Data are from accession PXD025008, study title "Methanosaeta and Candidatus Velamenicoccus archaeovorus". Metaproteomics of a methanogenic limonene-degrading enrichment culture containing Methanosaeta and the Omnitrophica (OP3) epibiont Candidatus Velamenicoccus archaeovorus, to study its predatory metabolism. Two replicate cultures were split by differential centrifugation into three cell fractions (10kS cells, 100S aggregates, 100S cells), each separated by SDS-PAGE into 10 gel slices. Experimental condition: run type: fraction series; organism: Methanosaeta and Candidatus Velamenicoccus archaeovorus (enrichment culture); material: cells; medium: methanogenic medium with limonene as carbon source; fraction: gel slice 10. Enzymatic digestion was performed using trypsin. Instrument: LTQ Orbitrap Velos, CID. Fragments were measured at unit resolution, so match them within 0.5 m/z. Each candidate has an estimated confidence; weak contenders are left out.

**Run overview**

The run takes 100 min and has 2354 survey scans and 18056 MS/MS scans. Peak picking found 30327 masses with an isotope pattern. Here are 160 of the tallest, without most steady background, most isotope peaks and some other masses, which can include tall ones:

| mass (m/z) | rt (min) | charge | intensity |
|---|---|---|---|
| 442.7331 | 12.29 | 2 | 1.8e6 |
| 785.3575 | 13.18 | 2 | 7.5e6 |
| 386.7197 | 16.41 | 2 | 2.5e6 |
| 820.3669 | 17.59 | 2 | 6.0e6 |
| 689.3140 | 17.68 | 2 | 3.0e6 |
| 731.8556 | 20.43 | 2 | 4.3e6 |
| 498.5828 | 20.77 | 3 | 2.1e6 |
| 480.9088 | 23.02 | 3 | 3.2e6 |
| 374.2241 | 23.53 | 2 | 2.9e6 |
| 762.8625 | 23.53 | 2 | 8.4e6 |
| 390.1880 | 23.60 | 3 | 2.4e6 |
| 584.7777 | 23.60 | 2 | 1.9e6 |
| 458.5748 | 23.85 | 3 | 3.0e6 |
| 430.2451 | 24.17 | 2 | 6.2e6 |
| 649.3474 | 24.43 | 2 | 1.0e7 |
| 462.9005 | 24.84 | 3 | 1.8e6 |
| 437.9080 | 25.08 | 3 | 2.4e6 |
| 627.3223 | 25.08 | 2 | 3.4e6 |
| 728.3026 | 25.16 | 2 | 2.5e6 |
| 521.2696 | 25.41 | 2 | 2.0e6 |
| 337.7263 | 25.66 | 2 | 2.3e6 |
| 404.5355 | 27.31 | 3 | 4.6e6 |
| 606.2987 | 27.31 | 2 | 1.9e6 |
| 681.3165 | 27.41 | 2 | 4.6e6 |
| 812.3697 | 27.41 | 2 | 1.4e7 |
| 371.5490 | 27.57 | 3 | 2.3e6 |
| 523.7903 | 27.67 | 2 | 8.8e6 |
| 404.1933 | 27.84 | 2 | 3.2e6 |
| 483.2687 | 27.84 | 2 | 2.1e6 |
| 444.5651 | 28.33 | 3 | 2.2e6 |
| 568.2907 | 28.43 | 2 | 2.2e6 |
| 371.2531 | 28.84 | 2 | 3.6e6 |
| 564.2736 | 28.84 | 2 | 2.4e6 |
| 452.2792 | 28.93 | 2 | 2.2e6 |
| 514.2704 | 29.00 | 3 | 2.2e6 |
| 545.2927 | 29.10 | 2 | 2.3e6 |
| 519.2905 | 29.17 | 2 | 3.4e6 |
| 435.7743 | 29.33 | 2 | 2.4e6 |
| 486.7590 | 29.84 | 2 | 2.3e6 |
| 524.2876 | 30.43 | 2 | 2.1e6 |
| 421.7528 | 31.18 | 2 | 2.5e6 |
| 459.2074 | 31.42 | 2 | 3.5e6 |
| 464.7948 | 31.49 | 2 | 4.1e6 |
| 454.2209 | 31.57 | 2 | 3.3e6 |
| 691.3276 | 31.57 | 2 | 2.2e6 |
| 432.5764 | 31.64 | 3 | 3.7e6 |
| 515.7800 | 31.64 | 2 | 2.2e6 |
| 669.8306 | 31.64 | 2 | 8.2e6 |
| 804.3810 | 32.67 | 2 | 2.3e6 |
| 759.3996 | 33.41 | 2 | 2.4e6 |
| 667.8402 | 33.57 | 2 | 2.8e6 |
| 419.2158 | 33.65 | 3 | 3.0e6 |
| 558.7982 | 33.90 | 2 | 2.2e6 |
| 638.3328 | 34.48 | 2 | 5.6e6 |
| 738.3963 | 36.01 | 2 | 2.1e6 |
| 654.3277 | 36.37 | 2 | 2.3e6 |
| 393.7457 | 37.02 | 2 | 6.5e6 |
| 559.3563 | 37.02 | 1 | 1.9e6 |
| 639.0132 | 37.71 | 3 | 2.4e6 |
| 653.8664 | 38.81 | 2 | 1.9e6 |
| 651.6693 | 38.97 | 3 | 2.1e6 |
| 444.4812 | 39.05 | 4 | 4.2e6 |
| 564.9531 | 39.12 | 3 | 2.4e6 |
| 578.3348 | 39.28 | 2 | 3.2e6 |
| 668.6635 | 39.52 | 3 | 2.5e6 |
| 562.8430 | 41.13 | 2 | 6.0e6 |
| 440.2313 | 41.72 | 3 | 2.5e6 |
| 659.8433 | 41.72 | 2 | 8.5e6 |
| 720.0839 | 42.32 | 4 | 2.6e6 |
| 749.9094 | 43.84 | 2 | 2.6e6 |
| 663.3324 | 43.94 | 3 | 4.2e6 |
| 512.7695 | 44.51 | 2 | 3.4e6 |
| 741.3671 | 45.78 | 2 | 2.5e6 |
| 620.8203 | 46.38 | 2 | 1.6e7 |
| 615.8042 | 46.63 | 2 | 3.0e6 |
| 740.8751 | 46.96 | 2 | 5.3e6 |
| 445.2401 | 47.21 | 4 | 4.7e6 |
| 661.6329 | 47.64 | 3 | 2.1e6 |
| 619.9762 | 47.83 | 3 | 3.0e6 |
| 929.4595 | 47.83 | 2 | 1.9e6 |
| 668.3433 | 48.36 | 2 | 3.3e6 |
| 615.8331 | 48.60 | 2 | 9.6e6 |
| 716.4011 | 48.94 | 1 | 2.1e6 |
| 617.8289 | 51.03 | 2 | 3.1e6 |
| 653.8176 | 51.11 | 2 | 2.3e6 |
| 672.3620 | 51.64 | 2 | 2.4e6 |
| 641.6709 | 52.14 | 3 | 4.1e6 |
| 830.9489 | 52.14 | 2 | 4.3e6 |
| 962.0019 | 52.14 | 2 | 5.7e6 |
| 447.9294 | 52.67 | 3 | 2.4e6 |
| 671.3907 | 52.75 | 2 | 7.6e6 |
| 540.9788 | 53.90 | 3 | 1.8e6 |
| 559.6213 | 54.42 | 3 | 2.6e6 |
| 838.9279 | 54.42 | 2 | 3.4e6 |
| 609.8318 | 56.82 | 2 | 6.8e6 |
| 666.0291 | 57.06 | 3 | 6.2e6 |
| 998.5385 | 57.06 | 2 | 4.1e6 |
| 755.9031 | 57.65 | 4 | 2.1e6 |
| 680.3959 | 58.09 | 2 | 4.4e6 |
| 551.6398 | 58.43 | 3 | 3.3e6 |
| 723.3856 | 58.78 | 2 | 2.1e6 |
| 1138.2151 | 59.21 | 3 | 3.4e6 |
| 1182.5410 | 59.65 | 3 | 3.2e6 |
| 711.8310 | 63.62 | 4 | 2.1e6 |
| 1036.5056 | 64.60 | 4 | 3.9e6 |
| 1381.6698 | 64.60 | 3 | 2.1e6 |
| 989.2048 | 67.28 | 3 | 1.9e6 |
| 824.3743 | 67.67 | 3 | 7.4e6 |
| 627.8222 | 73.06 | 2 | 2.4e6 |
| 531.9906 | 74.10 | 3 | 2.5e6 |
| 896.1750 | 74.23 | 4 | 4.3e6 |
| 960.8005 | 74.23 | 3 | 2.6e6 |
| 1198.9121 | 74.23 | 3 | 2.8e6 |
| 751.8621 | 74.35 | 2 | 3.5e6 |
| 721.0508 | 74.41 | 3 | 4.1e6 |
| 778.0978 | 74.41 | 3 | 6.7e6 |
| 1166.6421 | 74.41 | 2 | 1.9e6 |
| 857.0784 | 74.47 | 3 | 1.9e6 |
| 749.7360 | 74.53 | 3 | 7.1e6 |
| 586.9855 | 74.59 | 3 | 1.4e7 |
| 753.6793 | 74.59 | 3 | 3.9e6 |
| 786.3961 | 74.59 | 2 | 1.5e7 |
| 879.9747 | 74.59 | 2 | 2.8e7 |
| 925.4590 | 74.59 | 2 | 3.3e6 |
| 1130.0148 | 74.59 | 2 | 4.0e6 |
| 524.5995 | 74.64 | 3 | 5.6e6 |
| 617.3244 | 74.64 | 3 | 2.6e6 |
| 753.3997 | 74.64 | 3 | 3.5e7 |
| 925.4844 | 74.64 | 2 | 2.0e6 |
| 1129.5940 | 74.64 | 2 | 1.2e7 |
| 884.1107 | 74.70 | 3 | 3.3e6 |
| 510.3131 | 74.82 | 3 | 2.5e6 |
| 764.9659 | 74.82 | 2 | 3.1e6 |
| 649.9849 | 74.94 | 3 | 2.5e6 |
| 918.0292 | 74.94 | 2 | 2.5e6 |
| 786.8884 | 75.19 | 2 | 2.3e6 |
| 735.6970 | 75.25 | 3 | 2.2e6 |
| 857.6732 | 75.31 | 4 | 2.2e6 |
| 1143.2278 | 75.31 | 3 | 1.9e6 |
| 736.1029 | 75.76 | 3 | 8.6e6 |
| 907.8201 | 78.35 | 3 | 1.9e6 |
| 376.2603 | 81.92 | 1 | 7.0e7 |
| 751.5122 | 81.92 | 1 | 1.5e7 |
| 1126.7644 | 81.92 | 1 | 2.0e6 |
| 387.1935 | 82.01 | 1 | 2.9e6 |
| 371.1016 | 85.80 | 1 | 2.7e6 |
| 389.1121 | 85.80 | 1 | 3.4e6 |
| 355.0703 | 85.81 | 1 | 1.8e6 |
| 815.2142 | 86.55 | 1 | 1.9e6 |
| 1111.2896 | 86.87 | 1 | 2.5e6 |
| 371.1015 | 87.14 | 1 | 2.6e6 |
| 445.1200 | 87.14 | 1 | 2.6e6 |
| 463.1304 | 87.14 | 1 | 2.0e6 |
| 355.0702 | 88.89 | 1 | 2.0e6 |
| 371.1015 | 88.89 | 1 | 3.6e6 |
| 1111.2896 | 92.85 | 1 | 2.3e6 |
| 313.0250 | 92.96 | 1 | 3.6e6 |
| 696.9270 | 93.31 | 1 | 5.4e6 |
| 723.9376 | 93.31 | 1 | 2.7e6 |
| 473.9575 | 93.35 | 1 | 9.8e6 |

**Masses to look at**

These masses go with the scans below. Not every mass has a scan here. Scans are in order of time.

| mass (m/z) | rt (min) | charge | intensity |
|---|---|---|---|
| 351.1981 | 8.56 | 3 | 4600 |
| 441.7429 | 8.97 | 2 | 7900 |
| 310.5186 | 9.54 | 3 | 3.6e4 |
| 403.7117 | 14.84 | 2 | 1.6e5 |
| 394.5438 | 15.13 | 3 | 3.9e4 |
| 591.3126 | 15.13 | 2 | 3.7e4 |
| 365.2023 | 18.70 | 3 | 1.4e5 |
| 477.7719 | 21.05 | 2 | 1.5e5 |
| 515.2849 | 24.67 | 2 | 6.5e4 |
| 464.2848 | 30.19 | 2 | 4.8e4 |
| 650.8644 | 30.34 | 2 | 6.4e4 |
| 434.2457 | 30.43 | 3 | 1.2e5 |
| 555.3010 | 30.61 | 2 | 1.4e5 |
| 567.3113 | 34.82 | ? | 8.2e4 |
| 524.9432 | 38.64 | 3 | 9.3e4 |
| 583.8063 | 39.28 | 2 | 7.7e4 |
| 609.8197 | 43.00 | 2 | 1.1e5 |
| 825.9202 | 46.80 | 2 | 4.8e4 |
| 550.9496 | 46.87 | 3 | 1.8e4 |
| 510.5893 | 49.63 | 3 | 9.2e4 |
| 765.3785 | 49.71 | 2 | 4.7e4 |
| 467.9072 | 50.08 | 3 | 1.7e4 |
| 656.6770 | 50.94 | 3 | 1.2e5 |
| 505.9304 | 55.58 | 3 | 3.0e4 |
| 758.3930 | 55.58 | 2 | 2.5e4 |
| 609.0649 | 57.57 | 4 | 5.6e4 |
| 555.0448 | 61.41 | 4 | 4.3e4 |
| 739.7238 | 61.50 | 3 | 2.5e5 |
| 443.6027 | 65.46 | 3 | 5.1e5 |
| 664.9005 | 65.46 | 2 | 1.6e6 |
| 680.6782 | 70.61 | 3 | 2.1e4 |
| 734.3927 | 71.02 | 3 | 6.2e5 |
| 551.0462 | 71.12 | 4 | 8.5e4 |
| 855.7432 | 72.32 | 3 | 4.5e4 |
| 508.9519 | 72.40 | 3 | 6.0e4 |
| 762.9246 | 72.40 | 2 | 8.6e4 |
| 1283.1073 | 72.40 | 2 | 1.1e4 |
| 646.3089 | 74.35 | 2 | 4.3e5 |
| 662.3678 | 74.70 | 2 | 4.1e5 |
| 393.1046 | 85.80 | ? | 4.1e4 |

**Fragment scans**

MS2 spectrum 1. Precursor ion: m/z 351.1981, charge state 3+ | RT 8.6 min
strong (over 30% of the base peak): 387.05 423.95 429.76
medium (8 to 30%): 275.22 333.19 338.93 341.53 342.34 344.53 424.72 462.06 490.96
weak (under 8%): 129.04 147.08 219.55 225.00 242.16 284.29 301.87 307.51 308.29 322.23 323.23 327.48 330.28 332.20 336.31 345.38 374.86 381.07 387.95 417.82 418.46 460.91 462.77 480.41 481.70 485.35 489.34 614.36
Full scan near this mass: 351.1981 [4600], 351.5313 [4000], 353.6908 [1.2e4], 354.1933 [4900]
Interpreted peaks: y1 +K = 147.08, y2 +K = 275.22, y4++ +EY = 284.29, y5++ +D = 341.53, y7++ +KI = 462.06, y8++ +G = 490.96, b5 = 485.35, b6 +E = 614.36
Rank 1: AGKIDEYKK
Estimated probability: 0.99

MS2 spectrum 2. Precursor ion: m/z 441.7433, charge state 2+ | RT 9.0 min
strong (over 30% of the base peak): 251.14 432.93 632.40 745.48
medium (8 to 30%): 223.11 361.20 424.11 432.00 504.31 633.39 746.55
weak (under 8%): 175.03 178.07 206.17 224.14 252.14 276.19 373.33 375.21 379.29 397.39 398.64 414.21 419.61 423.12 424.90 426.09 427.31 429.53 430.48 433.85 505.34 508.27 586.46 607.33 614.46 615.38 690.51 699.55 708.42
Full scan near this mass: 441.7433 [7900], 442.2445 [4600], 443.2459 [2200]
Interpreted peaks: y1 +R = 175.03, y2 +T = 276.19, y3 +V = 375.21, y4 +E = 504.31, y5 +Q = 632.40, y6 +L = 745.48, y6++ = 373.33, b2 +HL = 251.14, b3 +Q = 379.29, b4 +E = 508.27, b5 +V = 607.33, b6 +T = 708.42, y5-NH3 = 615.38, b3-H2O = 361.20, a2 = 223.11, prec-H2O++ = 432.93, y4 isotope = 505.34, y5 isotope = 633.39, y6 isotope = 746.55
Rank 1: HLQEVTR
Estimated probability: 0.99

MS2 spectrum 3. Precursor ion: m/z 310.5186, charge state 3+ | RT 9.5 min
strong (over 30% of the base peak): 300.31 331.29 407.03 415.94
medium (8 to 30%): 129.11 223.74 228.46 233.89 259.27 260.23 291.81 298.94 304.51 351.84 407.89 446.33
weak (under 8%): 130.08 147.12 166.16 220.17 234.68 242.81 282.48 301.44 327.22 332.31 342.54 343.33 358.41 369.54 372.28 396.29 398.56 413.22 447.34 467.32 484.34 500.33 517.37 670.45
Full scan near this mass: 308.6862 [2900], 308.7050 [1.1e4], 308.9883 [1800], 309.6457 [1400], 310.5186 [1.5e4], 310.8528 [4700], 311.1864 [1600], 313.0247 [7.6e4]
Interpreted peaks: y1 +K = 147.12, y2 +I = 260.23, y3 +A = 331.29, y3++ = 166.16, y4 +D = 446.33, y4++ = 223.74, y5 +A = 517.37, y5++ = 259.27, y7++ +AN = 351.84, y8++ +K = 415.94, b4 = 413.22, b5 +A = 484.34, b5++ = 242.81, b6++ +D = 300.31, b7 +A = 670.45, y1-H2O = 129.11, y5-NH3 = 500.33, b4-NH3 = 396.29, b5-NH3 = 467.32, b5-H2O++ = 233.89, prec-H2O+++ = 304.51, y4 isotope = 447.34
Rank 1: VKANADAIK
Estimated probability: 0.99

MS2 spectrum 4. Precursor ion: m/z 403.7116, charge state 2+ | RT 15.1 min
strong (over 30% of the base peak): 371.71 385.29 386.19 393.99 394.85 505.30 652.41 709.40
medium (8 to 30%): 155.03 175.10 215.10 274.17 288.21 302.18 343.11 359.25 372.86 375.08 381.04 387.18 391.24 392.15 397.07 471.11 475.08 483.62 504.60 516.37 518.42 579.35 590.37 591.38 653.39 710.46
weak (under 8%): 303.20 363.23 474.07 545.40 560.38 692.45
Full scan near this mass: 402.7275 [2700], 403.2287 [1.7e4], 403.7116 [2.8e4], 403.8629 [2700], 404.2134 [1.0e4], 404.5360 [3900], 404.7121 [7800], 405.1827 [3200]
Interpreted peaks: y1 +R = 175.10, y2 +Q = 303.20, y4 +TT = 505.30, y5 +F = 652.41, y6 +G = 709.40, b2 +PG = 155.03, b3 +F = 302.18, y6-NH3 = 692.45, b4-H2O = 385.29, a3 = 274.17, prec-H2O++ = 394.85, y5 isotope = 653.39, y6 isotope = 710.46
Rank 1: PGFTTQR
Estimated probability: 0.85

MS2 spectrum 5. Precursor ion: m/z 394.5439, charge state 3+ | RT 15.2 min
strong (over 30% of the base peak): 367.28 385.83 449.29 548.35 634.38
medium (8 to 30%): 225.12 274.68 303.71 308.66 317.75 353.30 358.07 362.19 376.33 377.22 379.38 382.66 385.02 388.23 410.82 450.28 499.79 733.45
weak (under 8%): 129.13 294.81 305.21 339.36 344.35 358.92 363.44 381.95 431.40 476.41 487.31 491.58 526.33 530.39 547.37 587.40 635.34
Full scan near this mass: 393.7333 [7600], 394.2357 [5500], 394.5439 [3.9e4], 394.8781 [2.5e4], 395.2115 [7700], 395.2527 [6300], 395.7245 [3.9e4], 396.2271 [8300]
Interpreted peaks: y3 +ASK = 305.21, y4 +G = 362.19, y5 +S = 449.29, y5++ = 225.12, y6 +V = 548.35, y6++ = 274.68, b5 = 487.31, b6 +F = 634.38, b6++ = 317.75, b7 +V = 733.45, b7++ = 367.28, b8++ +S = 410.82, y1-H2O = 129.13, y6-H2O = 530.39, y7-H2O++ = 339.36, b6-H2O++ = 308.66, y5 isotope = 450.28, b6 isotope = 635.34
Rank 1: AKAESFVSGASK
Estimated probability: 0.99

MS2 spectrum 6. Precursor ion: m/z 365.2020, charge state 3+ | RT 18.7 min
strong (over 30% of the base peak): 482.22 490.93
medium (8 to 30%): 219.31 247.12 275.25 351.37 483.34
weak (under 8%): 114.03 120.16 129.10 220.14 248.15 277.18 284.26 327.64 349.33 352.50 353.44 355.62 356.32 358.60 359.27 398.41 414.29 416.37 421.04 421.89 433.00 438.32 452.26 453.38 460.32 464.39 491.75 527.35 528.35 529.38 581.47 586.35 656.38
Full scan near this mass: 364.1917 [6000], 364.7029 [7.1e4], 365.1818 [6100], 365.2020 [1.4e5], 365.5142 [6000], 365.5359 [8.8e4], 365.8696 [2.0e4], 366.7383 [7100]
Against scan 1, this peptide measures about 42.01 Da heavier. Shared peaks include that scan's y2, y4++ and y8++. Shifted by that mass: that scan's b5 to 527.35, b6 to 656.38.
Interpreted peaks: y2 +KK = 275.25, y3 +Y = 438.32, y4++ +E = 284.26, y6++ +ID = 398.41, y8++ +GK = 490.93, b5 = 527.35, b6 +E = 656.38, y8-H2O++ or y8-NH3++ = 482.22, b5 isotope = 528.35
Rank 1: [Acetyl]-AGKIDEYKK
Estimated probability: 0.75

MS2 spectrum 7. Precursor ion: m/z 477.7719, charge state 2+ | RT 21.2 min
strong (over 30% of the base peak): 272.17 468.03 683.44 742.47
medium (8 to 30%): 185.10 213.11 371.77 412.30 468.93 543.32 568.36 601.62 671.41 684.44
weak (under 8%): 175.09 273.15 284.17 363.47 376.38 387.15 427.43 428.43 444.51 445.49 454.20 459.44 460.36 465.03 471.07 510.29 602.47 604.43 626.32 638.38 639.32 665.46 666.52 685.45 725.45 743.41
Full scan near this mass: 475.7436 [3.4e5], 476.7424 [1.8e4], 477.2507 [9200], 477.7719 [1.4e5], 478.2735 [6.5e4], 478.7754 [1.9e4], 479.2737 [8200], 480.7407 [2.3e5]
Interpreted peaks: y1 +R = 175.09, y2 +P = 272.17, y3 +D = 387.15, y5 +GV = 543.32, y6 +Q = 671.41, y7 +A = 742.47, y7++ = 371.77, y8++ +I = 428.43, b2 +VI = 213.11, b3 +A = 284.17, b4 +Q = 412.30, b6 +GV = 568.36, b7 +D = 683.44, y7-NH3 = 725.45, b7-H2O = 665.46, a2 = 185.10, b7 isotope = 684.44, y7 isotope = 743.41
Rank 1: VIAQGVDPR
Estimated probability: 0.99

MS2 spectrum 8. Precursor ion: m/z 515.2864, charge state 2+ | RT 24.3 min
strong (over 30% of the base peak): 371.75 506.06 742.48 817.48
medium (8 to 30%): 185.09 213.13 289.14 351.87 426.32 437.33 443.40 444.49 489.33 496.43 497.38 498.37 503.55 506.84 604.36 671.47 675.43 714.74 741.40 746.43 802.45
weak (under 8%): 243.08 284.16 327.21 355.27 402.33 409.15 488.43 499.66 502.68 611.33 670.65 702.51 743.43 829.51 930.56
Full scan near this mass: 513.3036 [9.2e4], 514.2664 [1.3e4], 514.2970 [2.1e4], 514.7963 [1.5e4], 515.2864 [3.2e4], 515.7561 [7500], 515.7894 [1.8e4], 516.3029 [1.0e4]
Interpreted peaks: y3 +GGR = 289.14, y4 +I = 402.33, y5 +S = 489.33, y6 +D = 604.36, y7 +A = 675.43, y8 +A = 746.43, y9 +A = 817.48, b2 +IV = 213.13, b3 +A = 284.16, b4 +A = 355.27, b5 +A = 426.32, b8 +DSI = 741.40, b7-NH3 = 611.33, a2 = 185.09, a4 = 327.21, prec-H2O++ = 506.06
Rank 1: IVAAADSIGGR
Estimated probability: 0.99

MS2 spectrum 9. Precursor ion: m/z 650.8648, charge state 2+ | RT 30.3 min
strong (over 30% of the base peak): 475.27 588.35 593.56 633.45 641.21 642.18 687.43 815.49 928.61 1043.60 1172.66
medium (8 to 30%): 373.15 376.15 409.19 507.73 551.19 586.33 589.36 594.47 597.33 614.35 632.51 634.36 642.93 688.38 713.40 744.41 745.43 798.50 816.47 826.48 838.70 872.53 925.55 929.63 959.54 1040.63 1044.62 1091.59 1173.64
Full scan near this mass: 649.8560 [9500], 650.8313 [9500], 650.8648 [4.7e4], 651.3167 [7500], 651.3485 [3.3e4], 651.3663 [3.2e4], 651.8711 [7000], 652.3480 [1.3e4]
Interpreted peaks: y3 +NSR = 376.15, y4 +V = 475.27, y5 +I = 588.35, y6 +V = 687.43, y7 +Q = 815.49, y8 +L = 928.61, y9 +D = 1043.60, y10 +E = 1172.66, b3 +KED = 373.15, b5 +LQ = 614.35, b6 +V = 713.40, b7 +I = 826.48, b8 +V = 925.55, b5-NH3 = 597.33, a5 = 586.33, y7-NH3 or a7 = 798.50, prec-H2O++ = 642.18, y5 isotope = 589.36, y6 isotope = 688.38, y7 isotope = 816.47, y8 isotope = 929.63, y9 isotope = 1044.62, y10 isotope = 1173.64
Rank 1: KEDLQVIVNSR
Estimated probability: 0.99

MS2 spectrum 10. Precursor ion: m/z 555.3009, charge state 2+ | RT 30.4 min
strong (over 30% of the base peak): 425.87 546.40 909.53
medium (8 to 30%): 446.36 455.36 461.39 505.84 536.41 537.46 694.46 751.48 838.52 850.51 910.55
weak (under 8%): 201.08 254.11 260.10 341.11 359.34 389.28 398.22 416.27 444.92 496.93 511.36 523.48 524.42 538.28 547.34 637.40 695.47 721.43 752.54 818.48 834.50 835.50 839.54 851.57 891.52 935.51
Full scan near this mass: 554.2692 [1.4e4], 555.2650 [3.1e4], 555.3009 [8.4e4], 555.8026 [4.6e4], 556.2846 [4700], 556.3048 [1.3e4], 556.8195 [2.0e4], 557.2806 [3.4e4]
Interpreted peaks: y3 +TIR = 389.28, y4 +F = 536.41, y5 +T = 637.40, y6 +G = 694.46, y7 +G = 751.48, y8 +S = 838.52, y9 +A = 909.53, y10++ +T = 505.84, b2 +VT = 201.08, b4 +AS = 359.34, b5 +G = 416.27, b8 +GTF = 721.43, b10 +TI = 935.51, y9-H2O = 891.52, y9-H2O++ = 446.36, b5-H2O = 398.22, y9++ or b6-H2O = 455.36, prec-H2O++ = 546.40, y6 isotope = 695.47, y7 isotope = 752.54, y8 isotope = 839.54, y9 isotope = 910.55
Rank 1: VTASGGTFTIR
Estimated probability: 0.99

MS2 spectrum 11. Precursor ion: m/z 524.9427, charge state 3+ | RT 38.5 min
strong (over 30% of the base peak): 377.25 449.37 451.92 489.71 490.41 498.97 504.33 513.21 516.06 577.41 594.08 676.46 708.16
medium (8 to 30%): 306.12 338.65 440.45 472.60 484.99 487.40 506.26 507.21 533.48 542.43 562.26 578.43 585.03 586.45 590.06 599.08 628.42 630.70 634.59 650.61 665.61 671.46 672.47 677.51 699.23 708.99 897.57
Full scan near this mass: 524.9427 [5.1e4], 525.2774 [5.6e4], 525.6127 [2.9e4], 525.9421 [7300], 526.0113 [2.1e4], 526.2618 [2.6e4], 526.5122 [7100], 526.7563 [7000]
Interpreted peaks: y2 +MR = 306.12, y3 +A = 377.25, y4 +I = 490.41, y5 +S = 577.41, y6 +V = 676.46, y8++ +PE = 451.92, y9++ +Q = 516.06, y10++ +R = 594.08, y11++ +L = 650.61, y12++ +D = 708.16, y12+++ = 472.60, b6 = 671.46, b8 +PE = 897.57, b8++ = 449.37, b9++ +V = 498.97, b10++ +S = 542.43, b11++ +I = 599.08, b12++ +A = 634.59, y10-H2O++ = 585.03, b8-H2O++ = 440.45, b10-H2O++ = 533.48, b11-H2O++ = 590.06, y5 isotope = 578.43, b6 isotope = 672.47, y6 isotope = 677.51
Rank 1: GTDLRQPEVSIAMR
Estimated probability: 0.99

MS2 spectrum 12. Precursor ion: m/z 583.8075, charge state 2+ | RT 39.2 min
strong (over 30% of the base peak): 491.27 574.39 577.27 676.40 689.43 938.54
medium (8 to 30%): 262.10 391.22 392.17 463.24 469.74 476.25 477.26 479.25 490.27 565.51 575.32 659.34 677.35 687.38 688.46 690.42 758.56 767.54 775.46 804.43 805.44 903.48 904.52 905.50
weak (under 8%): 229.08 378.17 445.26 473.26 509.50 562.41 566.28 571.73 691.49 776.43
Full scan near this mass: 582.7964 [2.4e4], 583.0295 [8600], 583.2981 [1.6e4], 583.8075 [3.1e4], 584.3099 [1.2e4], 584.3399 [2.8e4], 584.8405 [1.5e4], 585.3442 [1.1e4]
Interpreted peaks: y2 +SR = 262.10, y3 +E = 391.22, y4 +V = 490.27, y5 +S = 577.27, y6 +V = 676.40, y7 +V = 775.46, y8 +Y = 938.54, y8++ = 469.74, b2 +ID = 229.08, b3 +Y = 392.17, b4 +V = 491.27, b7 +VSV = 776.43, b8 +E = 905.50, a4 = 463.24, a5 = 562.41, b6-H2O or y6-NH3 = 659.34, prec-H2O++ = 574.39
Rank 1: IDYVVSVESR
Estimated probability: 0.99

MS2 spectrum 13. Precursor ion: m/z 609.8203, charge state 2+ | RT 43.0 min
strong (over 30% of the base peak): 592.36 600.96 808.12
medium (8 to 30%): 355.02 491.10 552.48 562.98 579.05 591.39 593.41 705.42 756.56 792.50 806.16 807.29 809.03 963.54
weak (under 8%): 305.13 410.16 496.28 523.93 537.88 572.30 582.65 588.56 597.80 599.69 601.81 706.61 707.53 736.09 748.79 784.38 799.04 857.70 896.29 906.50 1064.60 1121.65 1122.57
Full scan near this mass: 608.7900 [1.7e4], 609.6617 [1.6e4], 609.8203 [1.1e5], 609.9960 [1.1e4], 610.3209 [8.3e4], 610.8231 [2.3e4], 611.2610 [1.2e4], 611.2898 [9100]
Interpreted peaks: y3 +TGK = 305.13, y5 +SV = 491.10, y6 +T = 592.36, y7 +I = 705.42, y8 +S = 792.50, y9 +N = 906.50, y10 +G = 963.54, y11 +T = 1064.60, y12 +G = 1121.65, y12-H2O++ = 552.48, b5-NH3 = 410.16, b6-H2O = 496.28, prec-H2O++ = 600.96, y6 isotope = 593.41, y7 isotope = 706.61, y12 isotope = 1122.57
Rank 1: PGTGNSITSVTGK
Estimated probability: 0.99

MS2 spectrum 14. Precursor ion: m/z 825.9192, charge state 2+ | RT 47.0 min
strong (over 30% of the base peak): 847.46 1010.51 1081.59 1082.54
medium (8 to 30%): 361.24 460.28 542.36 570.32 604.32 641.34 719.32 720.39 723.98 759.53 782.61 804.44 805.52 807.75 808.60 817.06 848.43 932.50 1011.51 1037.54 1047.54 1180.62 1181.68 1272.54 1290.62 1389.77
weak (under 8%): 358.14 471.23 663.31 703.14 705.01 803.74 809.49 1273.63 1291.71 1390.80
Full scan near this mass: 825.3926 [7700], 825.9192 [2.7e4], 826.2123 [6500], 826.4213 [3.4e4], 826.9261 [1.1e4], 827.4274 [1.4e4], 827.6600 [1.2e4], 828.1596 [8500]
Interpreted peaks: y3 +VSR = 361.24, y4 +V = 460.28, y6 +GS = 604.32, y7 +D = 719.32, y8 +Q = 847.46, y9 +Y = 1010.51, y10 +A = 1081.59, y11 +V = 1180.62, y13++ +DL = 705.01, b3 +LED = 358.14, b4 +L = 471.23, b5 +V = 570.32, b6 +A = 641.34, b7 +Y = 804.44, b8 +Q = 932.50, b9 +D = 1047.54, b12 +GSV = 1290.62, b13 +V = 1389.77, b12-H2O = 1272.54, a5 = 542.36, prec-H2O++ = 817.06, b7 isotope = 805.52, y8 isotope = 848.43, y9 isotope = 1011.51, y10 isotope = 1082.54, y11 isotope = 1181.68, b12 isotope = 1291.71
Rank 1: LEDLVAYQDGSVVSR
Estimated probability: 0.99

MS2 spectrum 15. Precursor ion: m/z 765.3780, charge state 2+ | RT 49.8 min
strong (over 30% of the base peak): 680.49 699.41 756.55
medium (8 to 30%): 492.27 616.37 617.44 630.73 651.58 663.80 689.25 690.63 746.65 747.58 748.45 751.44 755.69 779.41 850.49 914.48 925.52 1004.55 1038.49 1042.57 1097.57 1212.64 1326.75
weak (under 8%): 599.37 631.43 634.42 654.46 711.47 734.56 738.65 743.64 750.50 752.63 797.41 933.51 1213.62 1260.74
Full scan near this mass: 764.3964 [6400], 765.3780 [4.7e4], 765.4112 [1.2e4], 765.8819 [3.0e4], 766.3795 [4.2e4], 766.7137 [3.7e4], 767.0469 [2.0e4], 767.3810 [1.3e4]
Interpreted peaks: y6 = 616.37, y7 +Y = 779.41, y8 +A = 850.49, y10 +GM = 1038.49, b4 = 492.27, b6 +GM = 680.49, b7 +A = 751.44, b8 +Y = 914.48, b9 +Q = 1042.57, b11 +GL = 1212.64, b12 +N = 1326.75, b13++ +A = 699.41, y6-NH3 = 599.37, prec-H2O++ = 756.55, b7 isotope = 752.63, b11 isotope = 1213.62
Rank 1: HQLLGMAYQGLNAN
Estimated probability: 0.99

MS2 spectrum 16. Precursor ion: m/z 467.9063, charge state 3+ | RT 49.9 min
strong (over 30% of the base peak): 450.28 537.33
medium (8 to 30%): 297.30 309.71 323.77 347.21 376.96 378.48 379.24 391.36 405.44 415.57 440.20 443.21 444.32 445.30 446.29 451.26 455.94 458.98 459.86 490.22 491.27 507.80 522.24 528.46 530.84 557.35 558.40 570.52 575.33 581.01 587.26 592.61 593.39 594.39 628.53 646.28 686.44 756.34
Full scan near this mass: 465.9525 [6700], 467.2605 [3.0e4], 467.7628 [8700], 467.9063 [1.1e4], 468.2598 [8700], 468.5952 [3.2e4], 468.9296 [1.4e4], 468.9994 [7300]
Interpreted peaks: y4 = 446.29, y5 +F = 593.39, y6 +Y = 756.34, y10++ = 592.61, b6 = 646.28, b6++ = 323.77, b11++ = 628.53, y3 or b3 = 347.21, b7++ or y7-H2O++ = 405.44, y9++ or b9++ = 528.46, b5 or y5-H2O = 575.33, y5 isotope = 594.39
Rank 1: SMKDIAYFVAEK
Estimated probability: 0.99

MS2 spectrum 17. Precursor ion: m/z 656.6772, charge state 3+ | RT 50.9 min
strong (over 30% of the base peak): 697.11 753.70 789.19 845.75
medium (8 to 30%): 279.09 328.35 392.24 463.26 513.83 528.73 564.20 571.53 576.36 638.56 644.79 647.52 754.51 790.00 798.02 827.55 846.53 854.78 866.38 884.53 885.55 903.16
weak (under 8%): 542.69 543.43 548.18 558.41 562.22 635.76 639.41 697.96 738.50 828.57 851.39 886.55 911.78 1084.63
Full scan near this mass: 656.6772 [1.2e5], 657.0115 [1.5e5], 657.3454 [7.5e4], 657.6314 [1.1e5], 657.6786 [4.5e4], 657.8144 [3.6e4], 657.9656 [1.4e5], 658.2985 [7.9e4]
Interpreted peaks: y5 = 558.41, y6++ +P = 328.35, y8 +GD = 827.55, y9 +G = 884.53, y15++ = 697.11, y16++ +L = 753.70, y17++ +A = 789.19, y18++ +L = 845.75, y18+++ = 564.20, y19++ +D = 903.16, b2 +YD = 279.09, b3 +L = 392.24, b4 +A = 463.26, b5 +L = 576.36, b11 = 1084.63, b11++ = 542.69, b12++ +G = 571.53, b17++ = 798.02, b18++ +L = 854.78, b19++ +N = 911.78, y8 isotope = 828.57, y9 isotope = 885.55
Rank 1: YDLALSGHGGLGGDPAILNK
Estimated probability: 0.99

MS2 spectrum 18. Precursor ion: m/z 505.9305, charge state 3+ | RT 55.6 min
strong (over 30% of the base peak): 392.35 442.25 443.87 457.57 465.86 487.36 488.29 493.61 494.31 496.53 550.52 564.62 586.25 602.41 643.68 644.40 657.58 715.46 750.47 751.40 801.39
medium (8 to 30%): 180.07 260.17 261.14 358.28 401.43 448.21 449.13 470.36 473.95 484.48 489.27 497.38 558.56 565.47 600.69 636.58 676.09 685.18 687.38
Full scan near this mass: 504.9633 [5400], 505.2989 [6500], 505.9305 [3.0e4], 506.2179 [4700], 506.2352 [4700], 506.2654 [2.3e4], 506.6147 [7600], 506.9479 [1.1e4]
Interpreted peaks: y2 +LK = 260.17, y4 +VQ = 487.36, y5 +D = 602.41, y6 +I = 715.46, y6++ = 358.28, y8++ +SQ = 465.86, b5 = 586.25, b7 +SQ = 801.39, b7++ = 401.43, b10++ +IDV = 564.62, y4-NH3 = 470.36, b7-H2O++ = 392.35
Rank 1: VDNAWSQIDVQLK
Estimated probability: 0.99

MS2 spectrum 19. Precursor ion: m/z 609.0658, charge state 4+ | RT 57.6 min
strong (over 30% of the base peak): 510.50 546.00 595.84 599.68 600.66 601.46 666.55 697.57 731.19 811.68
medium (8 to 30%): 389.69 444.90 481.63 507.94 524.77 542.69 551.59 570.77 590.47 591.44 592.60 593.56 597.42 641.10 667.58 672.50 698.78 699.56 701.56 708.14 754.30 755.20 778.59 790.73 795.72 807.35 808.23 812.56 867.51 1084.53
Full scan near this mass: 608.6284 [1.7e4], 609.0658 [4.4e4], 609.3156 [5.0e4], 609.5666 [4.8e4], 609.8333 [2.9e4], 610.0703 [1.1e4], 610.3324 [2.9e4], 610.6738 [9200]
Interpreted peaks: y8 = 778.59, y8++ = 389.69, y10++ +LQ = 510.50, y11++ +A = 546.00, y13++ +LQ = 666.55, y14++ +E = 731.19, y15++ +E = 795.72, b11++ = 672.50, b12++ +A = 708.14, b9-H2O = 1084.53
Rank 1: EFHLESTEELQALQGAGVHPLK
Estimated probability: 0.90

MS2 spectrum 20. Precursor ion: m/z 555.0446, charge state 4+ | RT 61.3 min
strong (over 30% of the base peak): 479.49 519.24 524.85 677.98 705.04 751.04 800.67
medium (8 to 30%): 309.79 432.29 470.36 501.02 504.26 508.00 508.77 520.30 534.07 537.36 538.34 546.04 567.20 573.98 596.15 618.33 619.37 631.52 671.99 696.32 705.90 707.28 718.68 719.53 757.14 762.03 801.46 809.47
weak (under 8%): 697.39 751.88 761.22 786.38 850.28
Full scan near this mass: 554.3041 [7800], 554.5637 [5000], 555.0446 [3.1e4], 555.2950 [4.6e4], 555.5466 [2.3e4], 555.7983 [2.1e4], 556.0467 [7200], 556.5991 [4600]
Interpreted peaks: y3 +EQR = 432.29, y4 +S = 519.24, y5 +V = 618.33, y5++ = 309.79, y10++ = 573.98, y11++ +D = 631.52, y12++ +F = 705.04, y13++ +I = 761.22, y18+++ = 677.98, b8 = 809.47, b14++ = 751.04, b15++ +V = 800.67, b16++ +V = 850.28, y4 isotope = 520.30, y5 isotope = 619.37
Rank 1: VSPELGLIFDPM[Oxidation]KGVVSEQR
Estimated probability: 0.99

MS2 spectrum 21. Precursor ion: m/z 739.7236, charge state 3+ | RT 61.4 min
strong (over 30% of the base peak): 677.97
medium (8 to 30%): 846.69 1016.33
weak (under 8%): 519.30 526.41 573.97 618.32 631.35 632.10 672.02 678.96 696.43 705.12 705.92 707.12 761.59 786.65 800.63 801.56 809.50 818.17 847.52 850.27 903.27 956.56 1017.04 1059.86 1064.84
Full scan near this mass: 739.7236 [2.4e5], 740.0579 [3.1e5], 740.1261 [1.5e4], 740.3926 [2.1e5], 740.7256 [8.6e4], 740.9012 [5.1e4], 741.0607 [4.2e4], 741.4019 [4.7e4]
The same neutral mass as scan 20, in a different charge state and at about the same time. Shared peaks include that scan's b15++, b16++, y5, y10++, y11++, y12++, y13++ and y18+++.
Interpreted peaks: y5 = 618.32, y10++ = 573.97, y11++ +D = 631.35, y12++ +F = 705.12, y13++ +I = 761.59, y15++ +GL = 846.69, y16++ +L = 903.27, y18++ +PE = 1016.33, y18+++ = 677.97, b15++ = 800.63, b16++ +V = 850.27
Rank 1: VSPELGLIFDPM[Oxidation]KGVVSEQR
Estimated probability: 0.99

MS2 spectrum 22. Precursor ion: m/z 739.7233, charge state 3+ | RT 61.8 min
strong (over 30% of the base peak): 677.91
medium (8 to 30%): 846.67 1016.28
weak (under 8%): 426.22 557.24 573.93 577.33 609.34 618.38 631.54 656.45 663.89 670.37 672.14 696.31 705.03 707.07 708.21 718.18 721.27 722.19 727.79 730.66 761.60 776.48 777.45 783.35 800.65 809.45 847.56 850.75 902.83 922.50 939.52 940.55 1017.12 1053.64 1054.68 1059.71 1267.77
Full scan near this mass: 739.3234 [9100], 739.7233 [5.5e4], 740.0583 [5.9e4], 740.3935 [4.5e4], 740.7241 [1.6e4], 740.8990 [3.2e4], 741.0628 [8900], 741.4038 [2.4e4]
Same precursor as scan 21 and at about the same time. Shared peaks include scan 21's y5, y10++, y11++, y12++, y13++, y15++, y18++ and y18+++.
Interpreted peaks: y5 = 618.38, y10++ = 573.93, y11++ +D = 631.54, y12++ +F = 705.03, y13++ +I = 761.60, y15++ +GL = 846.67, y18++ +PEL = 1016.28, y18+++ = 677.91, y19++ +S = 1059.71, b7 = 696.31, b8 +I = 809.45, b15++ = 800.65, b10-H2O = 1053.64, b10-H2O isotope = 1054.68
Rank 1: VSPELGLIFDPM[Oxidation]KGVVSEQR
Estimated probability: 0.99

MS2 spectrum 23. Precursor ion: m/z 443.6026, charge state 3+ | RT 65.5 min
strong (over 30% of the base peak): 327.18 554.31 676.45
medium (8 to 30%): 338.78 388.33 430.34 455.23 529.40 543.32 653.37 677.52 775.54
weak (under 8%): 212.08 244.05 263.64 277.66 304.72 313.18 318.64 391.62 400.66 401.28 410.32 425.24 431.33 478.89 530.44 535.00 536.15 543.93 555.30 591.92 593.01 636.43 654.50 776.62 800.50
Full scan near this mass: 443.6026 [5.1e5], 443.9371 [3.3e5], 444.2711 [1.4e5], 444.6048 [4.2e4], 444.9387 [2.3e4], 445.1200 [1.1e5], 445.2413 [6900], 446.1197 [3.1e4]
Interpreted peaks: y4 = 430.34, y5 +V = 529.40, y6 +F = 676.45, y6++ = 338.78, y7 +V = 775.54, y7++ = 388.33, y10++ +PNV = 543.32, b3 +SGV = 244.05, b5 +PN = 455.23, b6 +V = 554.31, b6++ = 277.66, b7 +V = 653.37, b7++ = 327.18, b8 +F = 800.50, b8++ = 400.66, b12++ = 591.92, a4 = 313.18, y4 isotope = 431.33, y5 isotope = 530.44, b6 isotope = 555.30, b7 isotope = 654.50, y6 isotope = 677.52, y7 isotope = 776.62
Rank 1: SGVPNVVFVGLLK
Estimated probability: 0.99

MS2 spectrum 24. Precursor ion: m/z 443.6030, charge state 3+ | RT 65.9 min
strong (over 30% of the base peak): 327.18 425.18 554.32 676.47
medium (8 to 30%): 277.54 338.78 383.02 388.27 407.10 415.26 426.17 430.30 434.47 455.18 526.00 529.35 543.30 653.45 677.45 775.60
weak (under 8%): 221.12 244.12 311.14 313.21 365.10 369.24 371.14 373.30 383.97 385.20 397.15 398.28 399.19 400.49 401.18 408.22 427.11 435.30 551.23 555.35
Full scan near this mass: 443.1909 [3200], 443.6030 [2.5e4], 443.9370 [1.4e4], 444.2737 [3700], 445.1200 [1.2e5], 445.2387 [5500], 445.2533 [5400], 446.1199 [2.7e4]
The same precursor as scan 23 and at about the same time. The peaks in common include that scan's b7++, y4, y5, y6, y6++, y7, y7++ and y10++.
Interpreted peaks: y3 +LLK = 373.30, y4 +G = 430.30, y5 +V = 529.35, y6 +F = 676.47, y6++ = 338.78, y7 +V = 775.60, y7++ = 388.27, y10++ +PNV = 543.30, b3 +SGV = 244.12, b5 +PN = 455.18, b6 +V = 554.32, b6++ = 277.54, b7 +V = 653.45, b7++ = 327.18, a4 = 313.21, b6 isotope = 555.35, y6 isotope = 677.45
Rank 1: SGVPNVVFVGLLK
Estimated probability: 0.99

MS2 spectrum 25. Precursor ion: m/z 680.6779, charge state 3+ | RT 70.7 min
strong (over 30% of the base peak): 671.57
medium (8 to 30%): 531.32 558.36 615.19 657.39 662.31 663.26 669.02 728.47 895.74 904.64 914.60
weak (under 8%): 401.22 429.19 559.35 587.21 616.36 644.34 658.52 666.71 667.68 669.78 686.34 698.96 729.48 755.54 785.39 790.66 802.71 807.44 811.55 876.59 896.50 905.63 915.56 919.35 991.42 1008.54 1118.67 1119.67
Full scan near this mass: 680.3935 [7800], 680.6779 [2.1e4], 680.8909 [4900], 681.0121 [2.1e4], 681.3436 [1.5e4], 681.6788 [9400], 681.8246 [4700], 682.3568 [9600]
Interpreted peaks: y4 = 531.32, y5 +L = 644.34, y6 +Y = 807.44, y8 +SN = 1008.54, y15++ = 811.55, y17++ +SV = 904.64, b10 = 919.35, b14++ = 698.96, b15++ +L = 755.54, b17++ +NQ = 876.59, y8-NH3 = 991.42, y17-H2O++ = 895.74, b4-H2O = 401.22
Rank 1: TMSVGAASTLLSNYLNQNR
Estimated probability: 0.90

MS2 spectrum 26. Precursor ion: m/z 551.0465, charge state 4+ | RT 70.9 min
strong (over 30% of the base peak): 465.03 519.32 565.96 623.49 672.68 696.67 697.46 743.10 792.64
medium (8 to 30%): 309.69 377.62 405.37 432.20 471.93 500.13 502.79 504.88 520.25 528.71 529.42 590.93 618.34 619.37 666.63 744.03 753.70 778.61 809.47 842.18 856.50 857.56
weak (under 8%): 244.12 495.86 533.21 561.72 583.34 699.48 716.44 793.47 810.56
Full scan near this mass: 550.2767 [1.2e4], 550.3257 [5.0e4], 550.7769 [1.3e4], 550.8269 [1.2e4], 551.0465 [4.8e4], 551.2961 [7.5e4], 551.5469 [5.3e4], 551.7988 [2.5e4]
Compared with scan 22, the neutral mass is about 15.99 Da lighter. Shared peaks include that scan's b8 and y5. Shifted by that mass, divided by the ion's charge: that scan's b15++ to 792.64, y10++ to 565.96, y11++ to 623.49, y12++ to 696.67, y13++ to 753.70.
Interpreted peaks: y3 +EQR = 432.20, y4 +S = 519.32, y5 +V = 618.34, y5++ = 309.69, y10++ = 565.96, y10+++ = 377.62, y11++ +D = 623.49, y12++ +F = 696.67, y12+++ = 465.03, y13++ +I = 753.70, y13+++ = 502.79, y18+++ = 672.68, b6 = 583.34, b8 +LI = 809.47, b8++ = 405.37, b14++ = 743.10, b15++ +V = 792.64, b16++ +V = 842.18, y6-H2O = 699.48, y4 isotope = 520.25, y5 isotope = 619.37, b8 isotope = 810.56
Rank 1: VSPELGLIFDPMKGVVSEQR
Estimated probability: 0.99

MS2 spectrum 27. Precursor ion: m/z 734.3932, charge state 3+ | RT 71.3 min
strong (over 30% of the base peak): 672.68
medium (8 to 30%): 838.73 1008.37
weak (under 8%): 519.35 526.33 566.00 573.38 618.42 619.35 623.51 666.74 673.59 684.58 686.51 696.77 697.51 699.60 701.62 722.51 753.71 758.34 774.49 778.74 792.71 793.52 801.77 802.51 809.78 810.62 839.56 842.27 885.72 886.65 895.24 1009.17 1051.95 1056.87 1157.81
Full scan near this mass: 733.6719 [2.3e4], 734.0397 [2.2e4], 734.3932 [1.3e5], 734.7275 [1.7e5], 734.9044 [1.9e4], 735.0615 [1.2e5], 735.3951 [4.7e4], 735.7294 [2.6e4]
The same neutral mass as scan 26, at another charge and at about the same time. The peaks in common include that scan's b8, b16++, y5, y10++, y11++, y13++ and y18+++.
Interpreted peaks: y5 = 618.42, y10++ = 566.00, y11++ +D = 623.51, y13++ +IF = 753.71, y15++ +GL = 838.73, y16++ +L = 895.24, y18++ +PE = 1008.37, y18+++ = 672.68, y19+++ +S = 701.62, b8 = 809.78, b16++ = 842.27, y5 isotope = 619.35, b8 isotope = 810.62
Rank 1: VSPELGLIFDPMKGVVSEQR
Estimated probability: 0.99

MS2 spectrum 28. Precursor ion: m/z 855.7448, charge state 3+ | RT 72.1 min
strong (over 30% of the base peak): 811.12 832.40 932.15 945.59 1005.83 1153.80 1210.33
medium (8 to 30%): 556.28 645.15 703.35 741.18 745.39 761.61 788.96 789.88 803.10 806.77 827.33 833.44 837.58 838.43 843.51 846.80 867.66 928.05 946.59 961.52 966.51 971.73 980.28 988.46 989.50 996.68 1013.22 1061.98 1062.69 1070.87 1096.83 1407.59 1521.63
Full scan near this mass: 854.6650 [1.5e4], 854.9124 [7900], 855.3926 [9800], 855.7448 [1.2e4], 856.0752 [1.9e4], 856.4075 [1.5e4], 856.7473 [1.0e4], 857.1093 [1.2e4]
Interpreted peaks: y6 = 745.39, y8 +LS = 945.59, y14++ = 803.10, y16++ +EE = 932.15, y17++ +F = 1005.83, y18++ +L = 1061.98, b5 = 556.28, b6 +F = 703.35, b8 +EE = 961.52, b12 = 1407.59, b13 +N = 1521.63, b13++ = 761.61, b14++ +V = 811.12, b19++ = 1096.83, b20++ +L = 1153.80, b21++ +L = 1210.33, y17-H2O++ = 996.68, y7 or b7 = 832.40, y15++ or b15++ = 867.66, y8 isotope = 946.59
Rank 1: VEDVLFEESDDENVLSDEQLLK
Estimated probability: 0.90

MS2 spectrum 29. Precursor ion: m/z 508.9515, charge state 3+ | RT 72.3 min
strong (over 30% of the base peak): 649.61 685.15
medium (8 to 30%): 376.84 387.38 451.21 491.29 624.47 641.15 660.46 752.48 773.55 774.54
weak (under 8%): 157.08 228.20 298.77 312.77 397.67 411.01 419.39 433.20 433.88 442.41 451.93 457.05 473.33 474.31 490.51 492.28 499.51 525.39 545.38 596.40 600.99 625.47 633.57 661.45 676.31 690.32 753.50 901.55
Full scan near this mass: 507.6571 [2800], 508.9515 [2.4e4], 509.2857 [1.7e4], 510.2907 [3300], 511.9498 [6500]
Interpreted peaks: y4 = 474.31, y5 +A = 545.38, y6 +D = 660.46, y7 +L = 773.55, y7++ = 387.38, y8 +Q = 901.55, y8++ = 451.21, y10++ +WL = 600.99, y11++ +P = 649.61, y12++ +A = 685.15, b2 +GV = 157.08, b3 +A = 228.20, b7 = 752.48, b7++ = 376.84, b12++ = 633.57, y11-NH3++ = 641.15, a6 = 596.40, b6 or b12-H2O++ = 624.47, y6 isotope = 661.45, b7 isotope = 753.50, y7 isotope = 774.54
Rank 1: GVAPWLQLDADVLK
Estimated probability: 0.99

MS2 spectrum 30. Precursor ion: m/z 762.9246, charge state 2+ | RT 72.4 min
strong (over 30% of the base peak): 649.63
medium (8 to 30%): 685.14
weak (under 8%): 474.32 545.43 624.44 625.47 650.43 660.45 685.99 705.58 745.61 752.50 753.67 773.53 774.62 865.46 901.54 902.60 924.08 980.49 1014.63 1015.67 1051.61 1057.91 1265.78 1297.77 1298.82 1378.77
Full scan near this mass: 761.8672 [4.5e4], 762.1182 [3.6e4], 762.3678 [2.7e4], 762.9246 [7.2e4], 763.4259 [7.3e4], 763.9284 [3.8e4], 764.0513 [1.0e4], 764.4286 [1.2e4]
Same neutral mass as scan 29, in a different charge state and at about the same time. The peaks in common include that scan's b7, y4, y5, y6, y7, y8, y11++ and y12++.
Interpreted peaks: y4 = 474.32, y5 +A = 545.43, y6 +D = 660.45, y7 +L = 773.53, y8 +Q = 901.54, y9 +L = 1014.63, y11 +PW = 1297.77, y11++ = 649.63, y12++ +A = 685.14, b6 = 624.44, b7 +Q = 752.50, b10 +LDA = 1051.61, b12 +DV = 1265.78, b13 +L = 1378.77, b6 isotope = 625.47, y7 isotope = 774.62, y8 isotope = 902.60, y9 isotope = 1015.67, y11 isotope = 1298.82
Rank 1: GVAPWLQLDADVLK
Estimated probability: 0.99

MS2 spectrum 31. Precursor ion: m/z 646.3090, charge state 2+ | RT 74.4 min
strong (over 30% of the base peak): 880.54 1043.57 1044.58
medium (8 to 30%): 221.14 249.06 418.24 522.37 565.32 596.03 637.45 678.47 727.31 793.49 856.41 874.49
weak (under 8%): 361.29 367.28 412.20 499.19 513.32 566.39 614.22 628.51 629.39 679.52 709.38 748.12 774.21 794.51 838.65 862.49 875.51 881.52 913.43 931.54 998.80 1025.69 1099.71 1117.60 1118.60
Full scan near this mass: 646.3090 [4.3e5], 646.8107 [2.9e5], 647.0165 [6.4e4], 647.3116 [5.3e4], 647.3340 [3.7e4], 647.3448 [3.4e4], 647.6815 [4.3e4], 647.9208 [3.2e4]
Interpreted peaks: y2 +WR = 361.29, y3 +G = 418.24, y4 +F = 565.32, y5 +L = 678.47, y6 +D = 793.49, y7 +S = 880.54, y8 +Y = 1043.57, y8++ = 522.37, y9++ +F = 596.03, b2 +TF = 249.06, b3 +Y = 412.20, b4 +S = 499.19, b5 +D = 614.22, b6 +L = 727.31, b7 +F = 874.49, b8 +G = 931.54, b9 +W = 1117.60, y7-H2O = 862.49, y8-H2O++ = 513.32, b6-H2O = 709.38, b7-H2O = 856.41, b8-H2O = 913.43, a2 = 221.14, prec-H2O++ = 637.45, y4 isotope = 566.39, y5 isotope = 679.52, y6 isotope = 794.51, b7 isotope = 875.51, y7 isotope = 881.52, y8 isotope = 1044.58, b9 isotope = 1118.60
Rank 1: TFYSDLFGWR
Estimated probability: 0.99

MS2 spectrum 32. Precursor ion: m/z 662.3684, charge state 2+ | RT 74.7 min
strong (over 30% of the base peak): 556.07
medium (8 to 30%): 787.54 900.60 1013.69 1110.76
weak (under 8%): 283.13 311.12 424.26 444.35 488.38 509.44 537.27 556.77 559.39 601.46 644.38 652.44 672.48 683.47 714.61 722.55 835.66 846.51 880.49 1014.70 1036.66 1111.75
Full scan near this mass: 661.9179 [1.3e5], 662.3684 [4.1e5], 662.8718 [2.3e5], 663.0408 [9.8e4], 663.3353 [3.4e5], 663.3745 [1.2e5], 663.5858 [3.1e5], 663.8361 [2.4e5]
Interpreted peaks: y4 = 444.35, y5 +D = 559.39, y7 +DL = 787.54, y8 +I = 900.60, y9 +L = 1013.69, b2 +YF = 311.12, b3 +L = 424.26, b5 +ID = 652.44, b7 +LD = 880.49, a2 = 283.13, y9 isotope = 1014.70
Rank 1: YFLIDLDGVIR
Estimated probability: 0.99

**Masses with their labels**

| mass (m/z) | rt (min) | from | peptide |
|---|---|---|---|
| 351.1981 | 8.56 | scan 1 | AGKIDEYKK |
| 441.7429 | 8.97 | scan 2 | HLQEVTR |
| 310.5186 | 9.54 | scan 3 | VKANADAIK |
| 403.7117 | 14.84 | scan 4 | PGFTTQR |
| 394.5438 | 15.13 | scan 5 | AKAESFVSGASK |
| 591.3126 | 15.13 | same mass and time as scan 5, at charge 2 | AKAESFVSGASK |
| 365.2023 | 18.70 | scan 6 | [Acetyl]-AGKIDEYKK (uncertain) |
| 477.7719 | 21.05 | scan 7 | VIAQGVDPR |
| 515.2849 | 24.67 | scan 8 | IVAAADSIGGR |
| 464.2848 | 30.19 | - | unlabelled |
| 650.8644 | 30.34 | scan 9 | KEDLQVIVNSR |
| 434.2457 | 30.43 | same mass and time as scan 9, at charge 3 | KEDLQVIVNSR |
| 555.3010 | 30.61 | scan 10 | VTASGGTFTIR |
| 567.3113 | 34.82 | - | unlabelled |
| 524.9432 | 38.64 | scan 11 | GTDLRQPEVSIAMR |
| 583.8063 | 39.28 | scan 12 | IDYVVSVESR |
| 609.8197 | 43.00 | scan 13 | PGTGNSITSVTGK |
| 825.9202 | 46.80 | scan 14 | LEDLVAYQDGSVVSR |
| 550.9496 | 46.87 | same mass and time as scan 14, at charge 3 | LEDLVAYQDGSVVSR |
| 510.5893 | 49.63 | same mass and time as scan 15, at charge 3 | HQLLGMAYQGLNAN |
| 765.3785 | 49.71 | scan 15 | HQLLGMAYQGLNAN |
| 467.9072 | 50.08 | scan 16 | SMKDIAYFVAEK |
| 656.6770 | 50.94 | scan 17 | YDLALSGHGGLGGDPAILNK |
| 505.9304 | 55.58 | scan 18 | VDNAWSQIDVQLK |
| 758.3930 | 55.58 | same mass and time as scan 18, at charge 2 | VDNAWSQIDVQLK |
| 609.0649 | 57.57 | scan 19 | EFHLESTEELQALQGAGVHPLK |
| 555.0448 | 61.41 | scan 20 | VSPELGLIFDPM[Oxidation]KGVVSEQR |
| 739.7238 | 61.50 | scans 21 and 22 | VSPELGLIFDPM[Oxidation]KGVVSEQR |
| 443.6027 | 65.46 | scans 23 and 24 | SGVPNVVFVGLLK |
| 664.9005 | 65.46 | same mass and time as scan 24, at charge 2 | SGVPNVVFVGLLK |
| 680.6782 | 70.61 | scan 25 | TMSVGAASTLLSNYLNQNR |
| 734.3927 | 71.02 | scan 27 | VSPELGLIFDPMKGVVSEQR |
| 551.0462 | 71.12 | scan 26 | VSPELGLIFDPMKGVVSEQR |
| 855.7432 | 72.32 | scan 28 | VEDVLFEESDDENVLSDEQLLK |
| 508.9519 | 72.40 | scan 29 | GVAPWLQLDADVLK |
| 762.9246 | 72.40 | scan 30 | GVAPWLQLDADVLK |
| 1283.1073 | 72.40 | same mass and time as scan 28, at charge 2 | VEDVLFEESDDENVLSDEQLLK |
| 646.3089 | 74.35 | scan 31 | TFYSDLFGWR |
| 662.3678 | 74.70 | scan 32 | YFLIDLDGVIR |
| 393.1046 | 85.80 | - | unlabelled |